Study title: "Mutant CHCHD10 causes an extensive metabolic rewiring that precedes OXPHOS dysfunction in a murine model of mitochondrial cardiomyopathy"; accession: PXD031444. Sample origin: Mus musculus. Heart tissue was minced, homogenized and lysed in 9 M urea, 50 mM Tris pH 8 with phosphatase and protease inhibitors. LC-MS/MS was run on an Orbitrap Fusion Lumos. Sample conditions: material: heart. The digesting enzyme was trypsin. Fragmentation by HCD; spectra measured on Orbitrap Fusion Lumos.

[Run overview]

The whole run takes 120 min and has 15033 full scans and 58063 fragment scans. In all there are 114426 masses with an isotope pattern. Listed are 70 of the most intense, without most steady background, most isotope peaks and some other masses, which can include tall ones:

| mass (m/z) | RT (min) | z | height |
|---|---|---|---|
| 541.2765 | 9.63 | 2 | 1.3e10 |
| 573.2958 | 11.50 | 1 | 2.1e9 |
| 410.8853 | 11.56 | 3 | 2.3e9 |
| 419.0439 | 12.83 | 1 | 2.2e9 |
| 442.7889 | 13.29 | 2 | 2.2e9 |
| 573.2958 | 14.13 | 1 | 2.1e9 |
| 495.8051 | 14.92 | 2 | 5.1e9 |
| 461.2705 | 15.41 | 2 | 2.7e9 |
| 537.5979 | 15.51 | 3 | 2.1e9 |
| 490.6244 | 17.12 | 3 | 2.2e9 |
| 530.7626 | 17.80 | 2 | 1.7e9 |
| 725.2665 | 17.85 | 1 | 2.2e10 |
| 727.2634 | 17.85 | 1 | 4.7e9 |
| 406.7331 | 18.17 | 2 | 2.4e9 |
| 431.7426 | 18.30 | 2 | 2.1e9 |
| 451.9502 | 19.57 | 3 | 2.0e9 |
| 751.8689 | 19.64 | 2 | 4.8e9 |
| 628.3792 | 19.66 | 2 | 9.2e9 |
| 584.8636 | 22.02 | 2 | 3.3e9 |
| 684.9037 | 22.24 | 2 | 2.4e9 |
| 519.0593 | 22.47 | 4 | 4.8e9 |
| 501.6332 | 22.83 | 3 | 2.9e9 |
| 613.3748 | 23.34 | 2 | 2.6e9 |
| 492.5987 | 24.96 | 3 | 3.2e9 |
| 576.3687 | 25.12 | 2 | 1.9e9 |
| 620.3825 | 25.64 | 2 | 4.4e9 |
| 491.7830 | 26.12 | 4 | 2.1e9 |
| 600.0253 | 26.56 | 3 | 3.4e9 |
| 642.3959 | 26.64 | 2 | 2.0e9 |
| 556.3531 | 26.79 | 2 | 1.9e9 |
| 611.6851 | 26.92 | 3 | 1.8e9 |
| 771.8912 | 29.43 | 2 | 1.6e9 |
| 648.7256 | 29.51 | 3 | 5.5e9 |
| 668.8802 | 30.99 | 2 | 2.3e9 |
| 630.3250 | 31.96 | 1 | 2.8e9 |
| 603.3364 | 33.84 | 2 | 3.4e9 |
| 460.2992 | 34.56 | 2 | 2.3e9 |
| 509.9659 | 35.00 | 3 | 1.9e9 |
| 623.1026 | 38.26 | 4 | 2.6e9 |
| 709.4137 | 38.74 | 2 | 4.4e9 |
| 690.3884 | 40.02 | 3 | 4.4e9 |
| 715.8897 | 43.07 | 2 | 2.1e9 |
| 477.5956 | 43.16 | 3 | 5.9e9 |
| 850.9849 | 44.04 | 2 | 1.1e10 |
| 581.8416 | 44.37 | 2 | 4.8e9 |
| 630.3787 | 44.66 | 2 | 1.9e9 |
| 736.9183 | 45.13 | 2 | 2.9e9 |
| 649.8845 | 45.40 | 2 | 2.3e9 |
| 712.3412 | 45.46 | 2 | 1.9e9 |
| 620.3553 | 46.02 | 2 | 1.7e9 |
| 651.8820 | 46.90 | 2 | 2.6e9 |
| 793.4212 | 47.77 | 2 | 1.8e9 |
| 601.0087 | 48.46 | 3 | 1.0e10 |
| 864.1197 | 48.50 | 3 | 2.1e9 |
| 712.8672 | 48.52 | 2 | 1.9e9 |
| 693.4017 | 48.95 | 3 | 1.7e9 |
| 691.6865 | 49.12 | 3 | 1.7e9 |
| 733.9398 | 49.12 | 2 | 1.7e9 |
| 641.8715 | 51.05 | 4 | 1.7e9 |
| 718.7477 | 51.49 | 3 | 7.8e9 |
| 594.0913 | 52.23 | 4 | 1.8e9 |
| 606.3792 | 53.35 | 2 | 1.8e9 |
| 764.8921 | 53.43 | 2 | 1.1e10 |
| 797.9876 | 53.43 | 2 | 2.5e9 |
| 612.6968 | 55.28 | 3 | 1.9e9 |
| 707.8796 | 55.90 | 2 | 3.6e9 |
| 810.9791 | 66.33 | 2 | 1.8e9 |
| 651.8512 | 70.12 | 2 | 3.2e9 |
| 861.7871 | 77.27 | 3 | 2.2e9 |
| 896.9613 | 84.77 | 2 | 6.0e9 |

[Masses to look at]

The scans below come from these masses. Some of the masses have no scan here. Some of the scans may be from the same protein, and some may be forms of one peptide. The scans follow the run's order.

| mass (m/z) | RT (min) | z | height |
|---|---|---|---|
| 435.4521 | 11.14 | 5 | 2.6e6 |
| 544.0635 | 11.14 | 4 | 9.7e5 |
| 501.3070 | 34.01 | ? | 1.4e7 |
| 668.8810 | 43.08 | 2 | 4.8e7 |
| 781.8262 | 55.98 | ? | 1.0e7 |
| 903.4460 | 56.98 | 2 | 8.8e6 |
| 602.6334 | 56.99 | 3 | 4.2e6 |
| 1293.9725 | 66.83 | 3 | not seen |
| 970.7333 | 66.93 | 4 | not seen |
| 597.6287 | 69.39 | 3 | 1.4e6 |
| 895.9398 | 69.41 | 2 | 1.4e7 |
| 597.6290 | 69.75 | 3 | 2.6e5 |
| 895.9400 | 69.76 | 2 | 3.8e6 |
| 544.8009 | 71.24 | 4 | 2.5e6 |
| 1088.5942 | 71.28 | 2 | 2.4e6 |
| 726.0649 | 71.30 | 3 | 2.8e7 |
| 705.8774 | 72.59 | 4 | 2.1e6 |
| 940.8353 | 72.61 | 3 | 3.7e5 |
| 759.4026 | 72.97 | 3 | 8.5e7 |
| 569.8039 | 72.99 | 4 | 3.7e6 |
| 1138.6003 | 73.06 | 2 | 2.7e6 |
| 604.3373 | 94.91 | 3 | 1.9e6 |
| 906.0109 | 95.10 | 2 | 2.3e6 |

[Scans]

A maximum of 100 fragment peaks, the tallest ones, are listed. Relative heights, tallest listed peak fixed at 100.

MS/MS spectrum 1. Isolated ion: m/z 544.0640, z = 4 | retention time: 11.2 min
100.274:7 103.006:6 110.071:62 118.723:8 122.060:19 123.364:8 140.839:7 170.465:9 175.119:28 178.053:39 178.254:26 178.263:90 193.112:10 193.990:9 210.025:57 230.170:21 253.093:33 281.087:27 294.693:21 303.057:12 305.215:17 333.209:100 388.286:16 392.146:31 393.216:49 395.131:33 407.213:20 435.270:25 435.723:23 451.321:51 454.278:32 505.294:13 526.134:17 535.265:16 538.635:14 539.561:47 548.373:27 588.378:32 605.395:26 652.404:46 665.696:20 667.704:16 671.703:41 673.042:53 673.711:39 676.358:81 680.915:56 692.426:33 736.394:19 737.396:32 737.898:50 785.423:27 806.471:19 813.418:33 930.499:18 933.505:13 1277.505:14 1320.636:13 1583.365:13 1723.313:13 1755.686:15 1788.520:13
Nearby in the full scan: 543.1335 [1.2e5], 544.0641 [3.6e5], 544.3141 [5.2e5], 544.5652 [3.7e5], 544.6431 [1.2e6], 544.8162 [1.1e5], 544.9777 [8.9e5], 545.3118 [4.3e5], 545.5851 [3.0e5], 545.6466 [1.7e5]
Shortlist:
1. [TMTpro]-AEGGGHGPGK[TMTpro]EHK[TMTpro] (secure, 99%)
Fragment ions: 676.358: b(5)+; 110.071: imm(H); 680.915: y(7)++; 451.321: y(1)+; 539.561: precursor-H2O++++; 652.404: y(6)++; 813.418: b(6)+; 588.378: y(2)+; 454.278: y(7)+++; 785.423: a(6)+; 435.270: y(6)+++; 435.723: b(7)++; 294.693: y(2)++; 407.213: b(6)++; 806.471: y(10)++; 305.215: intact tag; 505.294: b(2)+

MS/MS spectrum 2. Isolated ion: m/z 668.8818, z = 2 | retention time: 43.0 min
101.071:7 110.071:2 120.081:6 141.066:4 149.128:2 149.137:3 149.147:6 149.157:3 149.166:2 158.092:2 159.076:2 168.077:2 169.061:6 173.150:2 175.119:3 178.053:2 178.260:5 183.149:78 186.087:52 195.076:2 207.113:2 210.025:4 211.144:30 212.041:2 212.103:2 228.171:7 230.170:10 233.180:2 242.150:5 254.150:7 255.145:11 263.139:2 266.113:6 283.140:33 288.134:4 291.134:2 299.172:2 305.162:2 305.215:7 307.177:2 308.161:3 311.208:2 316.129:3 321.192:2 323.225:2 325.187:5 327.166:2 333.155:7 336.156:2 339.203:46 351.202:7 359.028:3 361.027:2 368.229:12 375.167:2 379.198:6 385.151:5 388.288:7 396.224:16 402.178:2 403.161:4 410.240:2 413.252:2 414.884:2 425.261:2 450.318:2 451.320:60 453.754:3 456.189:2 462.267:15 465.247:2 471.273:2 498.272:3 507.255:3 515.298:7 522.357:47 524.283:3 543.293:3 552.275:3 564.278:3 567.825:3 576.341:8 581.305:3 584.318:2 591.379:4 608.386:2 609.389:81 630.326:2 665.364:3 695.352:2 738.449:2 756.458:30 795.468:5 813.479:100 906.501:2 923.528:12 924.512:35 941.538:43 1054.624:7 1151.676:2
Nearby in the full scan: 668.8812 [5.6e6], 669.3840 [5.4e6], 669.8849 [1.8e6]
Shortlist:
1. ANPIQGFSAK[TMTpro] (secure, 99%)
Fragment ions: 813.479: y(5)+; 609.389: y(3)+; 183.149: int. PI-CO; 451.320: y(1)+; 186.087: b(2)+; 522.357: y(2)+; 339.203: int. PIQ; 941.538: y(6)+; 924.512: y(6)-NH3+; 283.140: b(3)+; 211.144: int. PI; 756.458: y(4)+; 396.224: b(4)+; 462.267: y(6)-H2O++; 923.528: y(6)-H2O+; 368.229: a(4)+; 255.145: a(3)+; 576.341: y(8)++; 333.155: int. QGF; 101.071: imm(Q); 1054.624: y(7)+; 305.215: intact tag; 266.113: b(3)-NH3+; 120.081: imm(F); 169.061: b(2)-NH3+; 379.198: b(4)-NH3+; 242.150: int. IQ; 325.187: int. NPI; 795.468: y(5)-H2O+; 141.066: int. SA-H2O; 591.379: y(3)-H2O+; 507.255: b(5)-NH3+; 581.305: b(6)+; 567.825: y(8)-NH3++; 564.278: b(6)-NH3+; 543.293: int. PIQGF; 524.283: b(5)+; 212.103: int. NP; 1151.676: y(8)+; 471.273: y(6)++; 168.077: b(2)-H2O+; 299.172: int. IQG; 630.326: int. PIQGFS; 158.092: a(2)+; 738.449: y(4)-H2O+; 159.076: int. SA

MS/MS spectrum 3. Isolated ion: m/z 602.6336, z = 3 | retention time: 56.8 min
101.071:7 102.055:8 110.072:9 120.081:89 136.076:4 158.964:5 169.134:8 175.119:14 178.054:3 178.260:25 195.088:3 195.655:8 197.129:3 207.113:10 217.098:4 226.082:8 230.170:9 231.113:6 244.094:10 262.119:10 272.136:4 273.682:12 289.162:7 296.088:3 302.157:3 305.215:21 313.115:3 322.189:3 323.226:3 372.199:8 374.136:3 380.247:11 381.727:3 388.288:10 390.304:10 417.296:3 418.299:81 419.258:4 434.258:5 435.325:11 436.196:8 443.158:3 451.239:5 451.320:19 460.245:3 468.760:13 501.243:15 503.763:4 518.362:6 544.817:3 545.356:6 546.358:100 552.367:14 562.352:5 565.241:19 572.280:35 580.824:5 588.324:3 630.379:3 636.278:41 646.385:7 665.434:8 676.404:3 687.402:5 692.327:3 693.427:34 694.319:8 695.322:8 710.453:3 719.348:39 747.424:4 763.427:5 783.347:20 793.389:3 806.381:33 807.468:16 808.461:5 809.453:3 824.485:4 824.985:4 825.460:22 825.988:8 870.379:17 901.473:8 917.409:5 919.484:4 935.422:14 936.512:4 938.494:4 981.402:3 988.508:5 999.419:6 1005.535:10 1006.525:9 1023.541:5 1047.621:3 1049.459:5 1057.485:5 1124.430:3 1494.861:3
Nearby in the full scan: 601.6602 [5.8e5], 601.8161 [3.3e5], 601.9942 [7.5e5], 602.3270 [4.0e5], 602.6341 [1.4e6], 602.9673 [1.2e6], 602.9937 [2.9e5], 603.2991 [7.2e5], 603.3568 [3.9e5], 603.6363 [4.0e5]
Shortlist:
1. [TMTpro]-IQFNESFAEM[Oxidation]NR (secure, 99%)
Fragment ions: 546.358: b(2)+; 120.081: imm(F); 418.299: b(1)+; 636.278: y(5)+; 719.348: y(6)-CH4SO+; 572.280: y(5)-CH4SO+; 693.427: b(3)+; 806.381: y(7)-CH4SO+; 305.215: intact tag; 783.347: y(6)+; 565.241: y(4)+; 870.379: y(7)+; 807.468: b(4)+; 501.243: y(4)-CH4SO+; 935.422: y(8)-CH4SO+; 175.119: y(1)+; 390.304: a(1)+; 262.119: int. FN; 1005.535: b(6)-H2O+; 244.094: int. NE; 1006.525: b(6)-NH3+; 436.196: y(3)+; 665.434: a(3)+; 102.055: imm(E); 372.199: y(3)-CH4SO+; 226.082: int. NE-H2O; 289.162: y(2)+; 101.071: imm(Q); 518.362: a(2)+; 999.419: y(8)+; 1023.541: b(6)+; 1049.459: y(9)-CH4SO+; 919.484: b(5)-NH3+; 936.512: b(5)+; 272.136: y(2)-NH3+; 676.404: b(3)-NH3+; 981.402: y(8)-H2O+

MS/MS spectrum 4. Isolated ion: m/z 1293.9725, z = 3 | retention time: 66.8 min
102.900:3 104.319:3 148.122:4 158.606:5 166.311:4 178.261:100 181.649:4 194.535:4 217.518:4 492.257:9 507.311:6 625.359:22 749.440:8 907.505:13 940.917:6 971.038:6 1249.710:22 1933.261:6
Shortlist:
1. [TMTpro]-TTLEGTPATYQGDVYYC[Carbamidomethyl]AGYDPPMK[TMTpro]PYGR (uncertain, 60%)
2. anything else (uncertain, 40%)
Fragment ions: 625.359: y(8)++; 1249.710: y(8)+; 907.505: b(6)+; 492.257: y(4)+; 749.440: b(4)+; 507.311: b(2)+

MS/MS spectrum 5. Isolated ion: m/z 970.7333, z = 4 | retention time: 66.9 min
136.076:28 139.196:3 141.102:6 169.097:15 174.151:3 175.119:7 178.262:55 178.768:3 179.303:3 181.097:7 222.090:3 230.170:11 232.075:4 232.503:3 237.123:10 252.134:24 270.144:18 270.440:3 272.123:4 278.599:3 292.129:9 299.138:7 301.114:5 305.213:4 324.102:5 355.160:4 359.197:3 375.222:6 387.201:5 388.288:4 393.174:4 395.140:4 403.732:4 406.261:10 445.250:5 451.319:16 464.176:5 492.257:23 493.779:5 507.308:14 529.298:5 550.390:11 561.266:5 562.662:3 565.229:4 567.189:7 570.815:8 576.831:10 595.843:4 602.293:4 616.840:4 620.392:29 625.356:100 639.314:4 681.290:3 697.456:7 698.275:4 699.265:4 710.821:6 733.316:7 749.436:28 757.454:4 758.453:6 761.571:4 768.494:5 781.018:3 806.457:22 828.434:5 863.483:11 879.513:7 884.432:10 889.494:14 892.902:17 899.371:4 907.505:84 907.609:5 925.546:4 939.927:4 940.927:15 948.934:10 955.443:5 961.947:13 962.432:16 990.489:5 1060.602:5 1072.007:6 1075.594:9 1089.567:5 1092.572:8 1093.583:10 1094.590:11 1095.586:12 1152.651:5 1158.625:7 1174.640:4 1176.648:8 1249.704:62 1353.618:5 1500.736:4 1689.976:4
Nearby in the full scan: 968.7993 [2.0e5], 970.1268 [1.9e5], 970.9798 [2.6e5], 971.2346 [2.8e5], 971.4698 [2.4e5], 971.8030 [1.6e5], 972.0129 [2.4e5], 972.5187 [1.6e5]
Shortlist:
1. [TMTpro]-TTLEGTPATYQGDVYYC[Carbamidomethyl]AGYDPPMK[TMTpro]PYGR (probable, 90%)
Fragment ions: 625.356: y(8)++; 907.505: b(6)+; 1249.704: y(8)+; 620.392: b(3)+; 749.436: b(4)+; 136.076: imm(Y); 252.134: int. TPA-H2O; 492.257: y(4)+; 806.457: b(5)+; 270.144: int. TPA; 169.097: int. PA; 507.308: b(2)+; 889.494: b(6)-H2O+; 576.831: y(7)++; 406.261: b(1)+; 292.129: int. YQ; 1075.594: b(8)+; 1176.648: b(9)+; 1158.625: b(9)-H2O+; 175.119: y(1)+; 879.513: a(6)+; 758.453: int. PPMK[TMTpro]; 141.102: int. PA-CO; 301.114: int. QGD; 464.176: int. YQGD; 561.266: int. PATYQ; 324.102: int. YC[Carbamidomethyl]; 1152.651: y(7)+; 828.434: y(12)++; 232.075: int. C[Carbamidomethyl]A; 305.213: intact tag; 616.840: y(8)-NH3++; 272.123: int. GDV; 395.140: int. YC[Carbamidomethyl]A; 393.174: int. TYQ

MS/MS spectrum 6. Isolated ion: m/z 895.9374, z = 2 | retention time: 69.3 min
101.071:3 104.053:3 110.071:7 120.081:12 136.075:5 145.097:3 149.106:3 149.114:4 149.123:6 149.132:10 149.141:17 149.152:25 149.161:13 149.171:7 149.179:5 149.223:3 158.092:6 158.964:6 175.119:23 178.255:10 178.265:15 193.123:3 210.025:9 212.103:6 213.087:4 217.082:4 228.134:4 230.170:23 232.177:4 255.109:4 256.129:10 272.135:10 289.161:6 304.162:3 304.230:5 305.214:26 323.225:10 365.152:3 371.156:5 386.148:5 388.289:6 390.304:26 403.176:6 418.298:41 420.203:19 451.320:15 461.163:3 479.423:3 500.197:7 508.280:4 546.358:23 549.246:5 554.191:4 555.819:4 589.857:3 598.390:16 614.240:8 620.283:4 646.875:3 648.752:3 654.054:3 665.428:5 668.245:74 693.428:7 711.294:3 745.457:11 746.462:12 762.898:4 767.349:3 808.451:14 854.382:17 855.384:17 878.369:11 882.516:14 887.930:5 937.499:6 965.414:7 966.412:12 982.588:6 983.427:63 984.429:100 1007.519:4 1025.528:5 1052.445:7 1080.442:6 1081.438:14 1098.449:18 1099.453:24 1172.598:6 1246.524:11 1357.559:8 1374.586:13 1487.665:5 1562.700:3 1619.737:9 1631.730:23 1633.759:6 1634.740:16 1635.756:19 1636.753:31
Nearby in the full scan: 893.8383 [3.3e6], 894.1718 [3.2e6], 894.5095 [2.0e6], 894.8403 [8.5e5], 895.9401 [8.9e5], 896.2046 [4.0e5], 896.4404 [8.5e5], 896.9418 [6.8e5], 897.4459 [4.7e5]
Relative to scan 3, the neutral mass is about 15.02 Da lighter. Shared peaks include scan 3's b(1)+, b(2)+, b(3)+, y(1)+ and y(2)+.
Shortlist:
1. [TMTpro]-IQFN[Deamidated]ESFAEMNR (secure, 99%)
Fragment ions: 983.427: y(8)+; 418.298: b(1)+; 390.304: a(1)+; 305.214: intact tag; 1099.453: y(9)+ 13C; 175.119: y(1)+; 546.358: b(2)+; 420.203: y(3)+; 1098.449: y(9)+; 855.384: y(7)+ 13C; 854.382: y(7)+; 1081.438: y(9)-NH3+; 808.451: b(4)+; 120.081: imm(F); 272.135: y(2)-NH3+; 693.428: b(3)+; 965.414: y(8)-H2O+; 403.176: y(3)-NH3+; 937.499: b(5)+; 158.092: y(1)-NH3+; 1080.442: y(9)-H2O+; 289.161: y(2)+; 549.246: y(4)+; 665.428: a(3)+; 620.283: y(5)+; 104.053: imm(M); 101.071: imm(Q); 767.349: y(6)+

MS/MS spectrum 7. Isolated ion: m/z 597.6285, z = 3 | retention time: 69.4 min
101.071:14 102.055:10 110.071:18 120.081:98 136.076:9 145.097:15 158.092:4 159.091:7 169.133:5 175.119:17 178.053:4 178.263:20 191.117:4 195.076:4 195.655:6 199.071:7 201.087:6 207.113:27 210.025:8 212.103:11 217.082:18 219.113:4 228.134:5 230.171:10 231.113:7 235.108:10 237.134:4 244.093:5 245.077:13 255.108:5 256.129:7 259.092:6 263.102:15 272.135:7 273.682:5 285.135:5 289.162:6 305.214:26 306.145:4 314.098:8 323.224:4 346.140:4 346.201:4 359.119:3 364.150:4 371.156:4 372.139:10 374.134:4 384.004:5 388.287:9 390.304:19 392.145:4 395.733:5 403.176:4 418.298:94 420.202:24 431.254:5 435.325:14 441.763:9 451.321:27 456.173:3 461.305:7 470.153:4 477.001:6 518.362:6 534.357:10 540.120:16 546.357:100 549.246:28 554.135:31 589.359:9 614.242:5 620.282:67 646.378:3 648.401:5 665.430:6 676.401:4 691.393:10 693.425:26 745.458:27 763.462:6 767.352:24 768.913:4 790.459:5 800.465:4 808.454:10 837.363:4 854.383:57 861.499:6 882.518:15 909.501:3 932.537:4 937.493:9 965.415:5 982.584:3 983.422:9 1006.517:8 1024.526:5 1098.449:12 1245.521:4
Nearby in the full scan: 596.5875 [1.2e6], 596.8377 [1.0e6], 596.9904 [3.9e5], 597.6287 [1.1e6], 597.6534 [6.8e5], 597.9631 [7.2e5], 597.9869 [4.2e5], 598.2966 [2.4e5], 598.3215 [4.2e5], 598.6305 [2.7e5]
The same neutral mass as scan 6, at another charge and at about the same time. Shared peaks include that scan's y(2)+, y(3)+, y(4)+, y(5)+, y(6)+, y(7)+, y(8)+ and y(9)+.
Shortlist:
1. [TMTpro]-IQFN[Deamidated]ESFAEMNR (secure, 99%)
Fragment ions: 546.357: b(2)+; 120.081: imm(F); 418.298: b(1)+; 620.282: y(5)+; 854.383: y(7)+; 549.246: y(4)+; 207.113: int. SF-CO; 693.425: b(3)+; 305.214: intact tag; 767.352: y(6)+; 420.202: y(3)+; 390.304: a(1)+; 217.082: int. ES; 175.119: y(1)+; 263.102: int. FN[Deamidated]; 101.071: imm(Q); 245.077: int. N[Deamidated]E; 1098.449: y(9)+; 808.454: b(4)+; 235.108: int. SF; 102.055: imm(E); 937.493: b(5)+; 983.422: y(8)+; 1006.517: b(6)-H2O+; 199.071: int. ES-H2O; 272.135: y(2)-NH3+; 665.430: a(3)+; 289.162: y(2)+; 201.087: int. AE; 518.362: a(2)+; 1024.526: b(6)+; 965.415: y(8)-H2O+; 403.176: y(3)-NH3+; 1245.521: y(10)+; 306.145: int. SFA; 219.113: int. FA; 191.117: int. FA-CO; 374.134: int. FN[Deamidated]E-H2O; 392.145: int. FN[Deamidated]E; 158.092: y(1)-NH3+; 676.401: b(3)-NH3+; 346.140: int. ESF-H2O; 364.150: int. ESF; 837.363: y(7)-NH3+; 909.501: a(5)+

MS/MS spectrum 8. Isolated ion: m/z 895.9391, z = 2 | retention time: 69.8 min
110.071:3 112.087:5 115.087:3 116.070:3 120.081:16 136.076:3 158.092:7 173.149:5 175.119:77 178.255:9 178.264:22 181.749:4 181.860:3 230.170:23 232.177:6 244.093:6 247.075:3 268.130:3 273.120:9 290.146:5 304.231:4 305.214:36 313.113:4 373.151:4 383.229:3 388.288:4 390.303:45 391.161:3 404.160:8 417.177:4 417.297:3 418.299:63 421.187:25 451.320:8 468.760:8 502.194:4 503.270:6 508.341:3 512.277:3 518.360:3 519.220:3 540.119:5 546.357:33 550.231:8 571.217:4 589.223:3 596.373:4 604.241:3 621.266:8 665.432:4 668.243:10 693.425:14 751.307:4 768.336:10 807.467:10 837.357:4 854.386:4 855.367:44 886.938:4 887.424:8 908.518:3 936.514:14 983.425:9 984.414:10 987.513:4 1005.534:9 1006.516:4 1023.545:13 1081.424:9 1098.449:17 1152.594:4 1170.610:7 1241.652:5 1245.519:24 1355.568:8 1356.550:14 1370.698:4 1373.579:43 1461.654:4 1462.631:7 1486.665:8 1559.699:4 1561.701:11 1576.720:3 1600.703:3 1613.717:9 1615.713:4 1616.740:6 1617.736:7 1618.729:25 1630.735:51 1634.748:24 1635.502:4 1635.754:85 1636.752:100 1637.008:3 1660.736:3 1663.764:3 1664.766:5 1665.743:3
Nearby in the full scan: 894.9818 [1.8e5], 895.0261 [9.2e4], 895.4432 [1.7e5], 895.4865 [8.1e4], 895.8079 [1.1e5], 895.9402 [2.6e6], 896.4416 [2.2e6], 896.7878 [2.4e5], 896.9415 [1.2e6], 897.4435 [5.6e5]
The same neutral mass as scan 7, at another charge and at about the same time. A modification may sit on another residue here, which would move the fragments between the two sites. The peaks in common include scan 7's b(1)+, b(2)+, b(3)+, y(1)+, y(9)+ and y(10)+.
Shortlist:
1. [TMTpro]-IQFNESFAEMN[Deamidated]R (secure, 99%)
Fragment ions: 175.119: y(1)+; 418.299: b(1)+; 390.303: a(1)+; 855.367: y(7)+; 1373.579: y(11)+; 305.214: intact tag; 546.357: b(2)+; 421.187: y(3)+; 1245.519: y(10)+; 1098.449: y(9)+; 120.081: imm(F); 936.514: b(5)+; 693.425: b(3)+; 1356.550: y(11)-NH3+; 1023.545: b(6)+; 768.336: y(6)+; 984.414: y(8)+; 807.467: b(4)+; 273.120: y(2)-NH3+; 1081.424: y(9)-NH3+; 1005.534: b(6)-H2O+; 1355.568: y(11)-H2O+; 404.160: y(3)-NH3+; 621.266: y(5)+; 550.231: y(4)+; 887.424: precursor-NH3++; 158.092: y(1)-NH3+; 1170.610: b(7)+; 244.093: int. NE; 290.146: y(2)+; 112.087: imm(R-NH3); 1241.652: b(8)+; 837.357: y(7)-H2O+; 1370.698: b(9)+; 665.432: a(3)+; 1006.516: b(6)-NH3+; 751.307: y(6)-NH3+; 1152.594: b(7)-H2O+; 886.938: precursor-H2O++; 373.151: int. FNE-H2O; 519.220: int. QFNE; 908.518: a(5)+; 247.075: int. MN[Deamidated]; 518.360: a(2)+; 604.241: y(5)-NH3+; 391.161: int. FNE

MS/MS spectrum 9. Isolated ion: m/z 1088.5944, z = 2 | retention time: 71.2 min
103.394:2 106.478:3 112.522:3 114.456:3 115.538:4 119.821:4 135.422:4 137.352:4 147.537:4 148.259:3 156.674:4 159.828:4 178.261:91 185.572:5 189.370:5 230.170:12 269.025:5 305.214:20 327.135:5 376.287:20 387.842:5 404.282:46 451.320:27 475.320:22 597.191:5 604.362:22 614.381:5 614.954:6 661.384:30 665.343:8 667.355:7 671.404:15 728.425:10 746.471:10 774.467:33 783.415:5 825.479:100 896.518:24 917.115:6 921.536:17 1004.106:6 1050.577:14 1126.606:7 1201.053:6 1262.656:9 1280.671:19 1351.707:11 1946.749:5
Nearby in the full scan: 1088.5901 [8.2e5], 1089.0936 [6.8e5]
Shortlist:
1. [TMTpro]-VAEGIFETEAPGGYK[TMTpro] (secure, 99%)
Fragment ions: 825.479: y(5)+; 404.282: b(1)+; 774.467: b(5)+; 661.384: b(4)+; 451.320: y(1)+; 896.518: y(6)+; 604.362: b(3)+; 475.320: b(2)+; 376.287: a(1)+; 305.214: intact tag; 1280.671: b(9)+; 921.536: b(6)+; 671.404: y(3)+; 1050.577: b(7)+; 1351.707: b(10)+; 728.425: y(4)+; 746.471: a(5)+; 1262.656: b(9)-H2O+; 1126.606: y(8)+; 614.381: y(2)+

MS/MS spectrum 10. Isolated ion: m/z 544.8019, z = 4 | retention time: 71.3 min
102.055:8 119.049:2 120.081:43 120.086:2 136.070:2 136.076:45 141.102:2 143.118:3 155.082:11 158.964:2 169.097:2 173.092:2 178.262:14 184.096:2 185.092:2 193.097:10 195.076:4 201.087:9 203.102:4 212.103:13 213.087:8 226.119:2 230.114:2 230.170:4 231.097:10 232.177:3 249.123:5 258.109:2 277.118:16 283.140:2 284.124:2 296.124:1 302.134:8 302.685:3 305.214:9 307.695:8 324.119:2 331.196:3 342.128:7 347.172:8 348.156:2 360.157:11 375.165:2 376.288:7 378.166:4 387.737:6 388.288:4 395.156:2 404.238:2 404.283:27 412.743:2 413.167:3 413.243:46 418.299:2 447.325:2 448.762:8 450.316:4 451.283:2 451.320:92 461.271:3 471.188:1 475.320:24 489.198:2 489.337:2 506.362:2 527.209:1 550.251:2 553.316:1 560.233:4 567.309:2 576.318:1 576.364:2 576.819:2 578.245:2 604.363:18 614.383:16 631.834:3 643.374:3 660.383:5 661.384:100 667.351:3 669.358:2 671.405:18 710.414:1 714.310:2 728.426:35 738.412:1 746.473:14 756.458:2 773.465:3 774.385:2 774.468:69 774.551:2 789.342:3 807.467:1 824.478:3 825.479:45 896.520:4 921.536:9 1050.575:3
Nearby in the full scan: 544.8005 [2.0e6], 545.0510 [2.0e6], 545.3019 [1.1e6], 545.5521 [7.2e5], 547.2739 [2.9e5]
The same neutral mass as scan 9, in a different charge state and at about the same time. Recurring here: that scan's b(6)+, b(7)+, y(1)+, y(2)+, y(3)+, y(4)+, y(5)+ and y(6)+.
Shortlist:
1. [TMTpro]-VAEGIFETEAPGGYK[TMTpro] (secure, 99%)
Fragment ions: 661.384: b(4)+; 451.320: y(1)+; 774.468: b(5)+; 413.243: y(5)++; 825.479: y(5)+; 136.076: imm(Y); 120.081: imm(F); 728.426: y(4)+; 404.283: b(1)+; 475.320: b(2)+; 671.405: y(3)+; 604.363: b(3)+; 614.383: y(2)+; 277.118: int. FE; 746.473: a(5)+; 212.103: int. PGG; 155.082: int. PG; 360.157: int. FET-H2O; 231.097: int. ET; 921.536: b(6)+; 305.214: intact tag; 201.087: int. AE; 448.762: y(6)++; 102.055: imm(E); 213.087: int. ET-H2O; 302.134: int. TEA; 307.695: y(2)++; 376.288: a(1)+; 249.123: int. FE-CO; 896.520: y(6)+; 378.166: int. FET; 203.102: int. ET-CO; 643.374: b(4)-H2O+; 1050.575: b(7)+; 284.124: int. TEA-H2O; 173.092: int. AE-CO; 283.140: int. APGG; 375.165: int. PGGY; 756.458: b(5)-H2O+; 447.325: a(2)+; 169.097: int. AP; 576.364: a(3)+; 226.119: int. APG; 141.102: int. AP-CO; 258.109: int. AEG; 710.414: y(4)-H2O+

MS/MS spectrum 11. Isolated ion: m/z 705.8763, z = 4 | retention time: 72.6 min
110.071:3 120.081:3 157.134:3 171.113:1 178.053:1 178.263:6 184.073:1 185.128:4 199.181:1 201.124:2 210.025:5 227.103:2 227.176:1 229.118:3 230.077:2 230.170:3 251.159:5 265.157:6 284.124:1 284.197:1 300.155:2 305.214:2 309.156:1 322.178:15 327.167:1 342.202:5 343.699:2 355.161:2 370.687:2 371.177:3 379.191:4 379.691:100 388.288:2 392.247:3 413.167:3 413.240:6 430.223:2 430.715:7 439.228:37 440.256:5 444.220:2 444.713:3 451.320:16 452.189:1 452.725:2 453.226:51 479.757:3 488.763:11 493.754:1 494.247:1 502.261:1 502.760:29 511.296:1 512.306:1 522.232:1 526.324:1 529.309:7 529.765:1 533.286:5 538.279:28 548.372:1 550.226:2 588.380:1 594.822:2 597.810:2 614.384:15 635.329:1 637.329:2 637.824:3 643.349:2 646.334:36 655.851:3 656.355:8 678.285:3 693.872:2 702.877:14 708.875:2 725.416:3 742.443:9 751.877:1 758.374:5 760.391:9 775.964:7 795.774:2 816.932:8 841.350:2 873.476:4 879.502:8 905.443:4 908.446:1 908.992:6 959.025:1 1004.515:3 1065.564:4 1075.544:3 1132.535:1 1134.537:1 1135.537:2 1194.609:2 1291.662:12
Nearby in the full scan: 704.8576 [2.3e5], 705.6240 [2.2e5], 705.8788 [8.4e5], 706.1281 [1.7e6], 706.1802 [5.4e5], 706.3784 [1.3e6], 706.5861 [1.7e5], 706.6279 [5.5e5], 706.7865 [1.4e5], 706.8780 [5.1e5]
Shortlist:
1. [TMTpro]-SHNDFVAILDLPEGEHQYK[TMTpro] (secure, 99%)
Fragment ions: 379.691: b(4)++; 453.226: b(5)++; 646.334: y(8)++; 502.760: b(6)++; 538.279: b(7)++; 451.320: y(1)+; 322.178: b(3)++; 614.384: y(2)+; 702.877: y(9)++; 1291.662: y(8)+; 742.443: y(3)+; 760.391: y(10)++; 816.932: y(11)++; 879.502: y(4)+; 529.309: b(2)+; 413.240: int. AILD; 265.157: b(2)++; 908.992: y(13)++; 342.202: int. ILD; 533.286: y(6)++; 440.256: y(4)++; 758.374: b(4)+; 185.128: int. AI; 905.443: b(5)+; 1065.564: y(6)+; 873.476: y(12)++; 110.071: imm(H); 120.081: imm(F); 1075.544: b(7)+; 637.824: y(8)-NH3++; 157.134: int. AI-CO; 392.247: b(1)+; 371.177: b(4)-NH3++; 678.285: int. PEGEHQ; 725.416: y(3)-NH3+; 413.167: int. PEGE; 1004.515: b(6)+; 444.713: b(5)-NH3++; 229.118: int. LD; 370.687: b(4)-H2O++; 594.822: b(8)++; 305.214: intact tag; 201.124: int. LD-CO; 637.329: y(8)-H2O++; 550.226: int. PEGEH; 1194.609: y(7)+; 227.103: int. PE; 643.349: b(3)+; 230.077: int. ND; 597.810: y(7)++; 693.872: y(9)-H2O++; 708.875: b(10)++; 444.220: b(5)-H2O++; 751.877: y(10)-NH3++; 494.247: b(6)-NH3++; 493.754: b(6)-H2O++; 199.181: int. IL-CO; 284.124: int. PEG; 529.765: b(7)-NH3++; 511.296: b(2)-H2O+; 452.189: int. GEHQ; 171.113: int. VA; 284.197: int. VAI; 227.176: int. IL

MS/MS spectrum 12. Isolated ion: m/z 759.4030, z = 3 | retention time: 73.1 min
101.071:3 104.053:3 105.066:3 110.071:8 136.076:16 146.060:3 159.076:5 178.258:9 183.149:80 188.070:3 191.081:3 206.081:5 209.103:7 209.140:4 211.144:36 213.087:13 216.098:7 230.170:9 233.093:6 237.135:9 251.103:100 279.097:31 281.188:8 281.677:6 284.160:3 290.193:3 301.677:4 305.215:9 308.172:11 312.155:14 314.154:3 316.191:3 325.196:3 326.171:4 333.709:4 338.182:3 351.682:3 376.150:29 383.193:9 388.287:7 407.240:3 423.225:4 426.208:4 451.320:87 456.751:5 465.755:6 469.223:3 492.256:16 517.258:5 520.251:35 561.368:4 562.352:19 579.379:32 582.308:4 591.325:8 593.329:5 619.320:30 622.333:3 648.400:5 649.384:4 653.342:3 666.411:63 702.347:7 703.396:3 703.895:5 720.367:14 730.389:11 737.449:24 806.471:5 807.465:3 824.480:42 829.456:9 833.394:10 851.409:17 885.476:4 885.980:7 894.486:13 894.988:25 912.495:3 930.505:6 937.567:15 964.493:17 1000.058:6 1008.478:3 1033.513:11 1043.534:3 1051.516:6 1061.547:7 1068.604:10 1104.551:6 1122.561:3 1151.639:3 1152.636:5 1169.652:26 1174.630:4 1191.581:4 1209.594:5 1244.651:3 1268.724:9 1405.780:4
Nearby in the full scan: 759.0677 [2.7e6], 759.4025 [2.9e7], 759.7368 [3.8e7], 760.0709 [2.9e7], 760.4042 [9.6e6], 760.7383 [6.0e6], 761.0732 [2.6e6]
Shortlist:
1. DYPLPDVAHVTMLSASQK[TMTpro] (secure, 99%)
Fragment ions: 251.103: a(2)+; 451.320: y(1)+; 183.149: int. PL-CO; 666.411: y(3)+; 824.480: y(5)+; 211.144: int. PL; 520.251: int. PDVAH; 579.379: y(2)+; 279.097: b(2)+; 619.320: int. PDVAHV; 376.150: b(3)+; 1169.652: y(8)+; 894.988: y(14)++ 13C; 737.449: y(4)+; 562.352: y(2)-NH3+; 136.076: imm(Y); 937.567: y(6)+; 312.155: int. PDV; 894.486: y(14)++; 213.087: int. PD; 308.172: int. VAH; 1068.604: y(7)+; 383.193: int. PDVA; 237.135: int. HV; 305.215: intact tag; 1268.724: y(9)+; 110.071: imm(H); 216.098: int. SQ; 209.103: int. AH; 885.980: y(14)-NH3++; 281.677: y(2)-NH3++; 159.076: int. SA; 806.471: y(5)-H2O+; 703.895: y(10)++ 13C; 648.400: y(3)-H2O+; 593.329: int. PLPDVA; 1152.636: y(8)-NH3+; 209.140: int. HV-CO; 1405.780: y(10)+; 326.171: int. LPD; 561.368: y(2)-H2O+; 649.384: y(3)-NH3+; 333.709: y(3)++; 885.476: y(14)-H2O++; 423.225: int. PLPD; 703.396: y(10)++; 1151.639: y(8)-H2O+; 325.196: y(3)-NH3++; 1008.478: b(9)+; 469.223: int. HVTM; 101.071: imm(Q); 407.240: int. VAHV; 338.182: int. HVT; 104.053: imm(M); 290.193: y(2)++

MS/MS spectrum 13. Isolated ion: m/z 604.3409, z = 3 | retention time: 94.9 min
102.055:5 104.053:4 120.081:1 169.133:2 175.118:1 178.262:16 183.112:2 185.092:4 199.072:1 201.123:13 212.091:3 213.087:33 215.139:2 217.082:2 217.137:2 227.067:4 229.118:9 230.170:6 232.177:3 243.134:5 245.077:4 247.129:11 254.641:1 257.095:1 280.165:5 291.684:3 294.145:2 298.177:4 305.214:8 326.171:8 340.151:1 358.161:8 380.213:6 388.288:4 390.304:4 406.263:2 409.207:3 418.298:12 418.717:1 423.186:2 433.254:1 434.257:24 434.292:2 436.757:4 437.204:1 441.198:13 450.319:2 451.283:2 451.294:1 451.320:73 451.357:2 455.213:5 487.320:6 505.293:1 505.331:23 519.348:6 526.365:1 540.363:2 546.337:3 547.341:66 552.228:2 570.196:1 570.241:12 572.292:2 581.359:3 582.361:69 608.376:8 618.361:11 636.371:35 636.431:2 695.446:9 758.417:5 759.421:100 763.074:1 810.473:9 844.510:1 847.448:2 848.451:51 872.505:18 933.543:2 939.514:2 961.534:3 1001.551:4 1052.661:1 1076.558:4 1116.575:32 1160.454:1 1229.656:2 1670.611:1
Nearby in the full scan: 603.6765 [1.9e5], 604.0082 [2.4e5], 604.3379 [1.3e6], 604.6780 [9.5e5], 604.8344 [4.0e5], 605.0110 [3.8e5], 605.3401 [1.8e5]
Shortlist:
1. [TMTpro]-ELPDLEDLMK[TMTpro] (secure, 99%)
Fragment ions: 759.421: b(4)+; 451.320: y(1)+; 582.361: y(2)+; 547.341: b(2)+; 213.087: int. PD; 1116.575: b(7)+; 434.257: b(1)+; 872.505: b(5)+; 201.123: int. DL-CO; 570.241: int. PDLED; 695.446: y(3)+; 810.473: y(4)+; 229.118: int. DL; 305.214: intact tag; 326.171: int. LPD; 358.161: int. DLE; 519.348: a(2)+; 243.134: int. LE; 455.213: int. PDLE; 102.055: imm(E); 1001.551: b(6)+; 104.053: imm(M); 185.092: int. PD-CO; 227.067: int. ED-H2O; 245.077: int. ED; 291.684: y(2)++; 939.514: y(5)+; 434.292: y(1)-NH3+; 215.139: int. LE-CO; 406.263: a(1)+; 1229.656: b(8)+; 217.082: int. ED-CO; 844.510: a(5)+; 340.151: int. DLE-H2O

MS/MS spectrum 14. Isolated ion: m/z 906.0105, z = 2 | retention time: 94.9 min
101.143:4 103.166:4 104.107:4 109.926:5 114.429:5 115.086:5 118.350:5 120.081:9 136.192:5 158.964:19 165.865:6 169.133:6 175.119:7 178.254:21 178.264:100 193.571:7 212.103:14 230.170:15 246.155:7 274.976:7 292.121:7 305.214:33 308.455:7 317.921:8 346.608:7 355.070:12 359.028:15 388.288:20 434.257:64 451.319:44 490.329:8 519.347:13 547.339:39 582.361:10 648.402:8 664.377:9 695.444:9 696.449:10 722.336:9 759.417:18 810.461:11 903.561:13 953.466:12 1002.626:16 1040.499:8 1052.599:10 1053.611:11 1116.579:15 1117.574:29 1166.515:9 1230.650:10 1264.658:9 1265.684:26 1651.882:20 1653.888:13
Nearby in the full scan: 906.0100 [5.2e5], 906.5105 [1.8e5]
The same neutral mass as scan 13, in a different charge state and at about the same time. The peaks in common include that scan's b(1)+, b(2)+, b(4)+, b(7)+, y(1)+, y(2)+, y(3)+ and y(4)+.
Shortlist:
1. [TMTpro]-ELPDLEDLMK[TMTpro] (secure, 99%)
Fragment ions: 434.257: b(1)+; 451.319: y(1)+; 547.339: b(2)+; 305.214: intact tag; 759.417: b(4)+; 1116.579: b(7)+; 519.347: a(2)+; 810.461: y(4)+; 1053.611: y(6)+ 13C; 582.361: y(2)+; 1052.599: y(6)+; 695.444: y(3)+

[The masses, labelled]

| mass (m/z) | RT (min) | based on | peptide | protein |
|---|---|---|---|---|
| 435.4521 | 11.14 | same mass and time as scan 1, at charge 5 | [TMTpro]-AEGGGHGPGK[TMTpro]EHK[TMTpro] | Prkab2 |
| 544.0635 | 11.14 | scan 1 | [TMTpro]-AEGGGHGPGK[TMTpro]EHK[TMTpro] | Prkab2 |
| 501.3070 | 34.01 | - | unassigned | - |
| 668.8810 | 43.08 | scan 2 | ANPIQGFSAK[TMTpro] | Cox4i1 |
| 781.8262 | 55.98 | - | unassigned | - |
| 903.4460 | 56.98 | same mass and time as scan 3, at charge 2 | [TMTpro]-IQFNESFAEM[Oxidation]NR | Cox4i1 |
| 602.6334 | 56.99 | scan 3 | [TMTpro]-IQFNESFAEM[Oxidation]NR | Cox4i1 |
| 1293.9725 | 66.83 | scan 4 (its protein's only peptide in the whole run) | [TMTpro]-TTLEGTPATYQGDVYYC[Carbamidomethyl]AGYDPPMK[TMTpro]PYGR (uncertain) | Hebp1, if the peptide is right (rests on one peptide) |
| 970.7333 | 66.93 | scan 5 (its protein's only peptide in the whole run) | [TMTpro]-TTLEGTPATYQGDVYYC[Carbamidomethyl]AGYDPPMK[TMTpro]PYGR | Hebp1 (rests on one peptide) |
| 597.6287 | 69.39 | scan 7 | [TMTpro]-IQFN[Deamidated]ESFAEMNR | Cox4i1 |
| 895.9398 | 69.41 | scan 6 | [TMTpro]-IQFN[Deamidated]ESFAEMNR | Cox4i1 |
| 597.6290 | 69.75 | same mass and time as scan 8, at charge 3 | [TMTpro]-IQFNESFAEMN[Deamidated]R | Cox4i1 |
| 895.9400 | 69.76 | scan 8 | [TMTpro]-IQFNESFAEMN[Deamidated]R | Cox4i1 |
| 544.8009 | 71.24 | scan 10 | [TMTpro]-VAEGIFETEAPGGYK[TMTpro] | Glod4 |
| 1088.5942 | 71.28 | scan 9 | [TMTpro]-VAEGIFETEAPGGYK[TMTpro] | Glod4 |
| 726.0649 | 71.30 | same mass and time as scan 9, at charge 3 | [TMTpro]-VAEGIFETEAPGGYK[TMTpro] | Glod4 |
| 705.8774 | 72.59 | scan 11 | [TMTpro]-SHNDFVAILDLPEGEHQYK[TMTpro] | Prkab2 |
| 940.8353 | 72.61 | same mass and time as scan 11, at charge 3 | [TMTpro]-SHNDFVAILDLPEGEHQYK[TMTpro] | Prkab2 |
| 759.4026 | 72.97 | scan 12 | DYPLPDVAHVTMLSASQK[TMTpro] | Cox4i1 |
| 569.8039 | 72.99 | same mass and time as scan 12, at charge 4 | DYPLPDVAHVTMLSASQK[TMTpro] | Cox4i1 |
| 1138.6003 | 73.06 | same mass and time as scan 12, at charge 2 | DYPLPDVAHVTMLSASQK[TMTpro] | Cox4i1 |
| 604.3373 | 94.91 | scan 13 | [TMTpro]-ELPDLEDLMK[TMTpro] | Glod4 |
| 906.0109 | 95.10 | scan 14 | [TMTpro]-ELPDLEDLMK[TMTpro] | Glod4 |

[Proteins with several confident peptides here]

- Scans 1 and 11: 2 peptides of 5'-AMP-activated protein kinase subunit beta-2 (Prkab2, Q6PAM0). These scans cover residues 21-33 and 107-125 of its 271 residues.
- Scans 2, 3, 6, 7, 8 and 12: 3 peptides of Cytochrome c oxidase subunit 4 isoform 1, mitochondrial (Cox4i1, P19783). These scans cover residues 43-60, 84-95 and 150-159 of its 169 residues.
- Scans 9, 10, 13 and 14: 2 peptides of Glyoxalase domain-containing protein 4 (Glod4, Q9CPV4). These scans cover residues 110-124 and 210-219 of its 298 residues.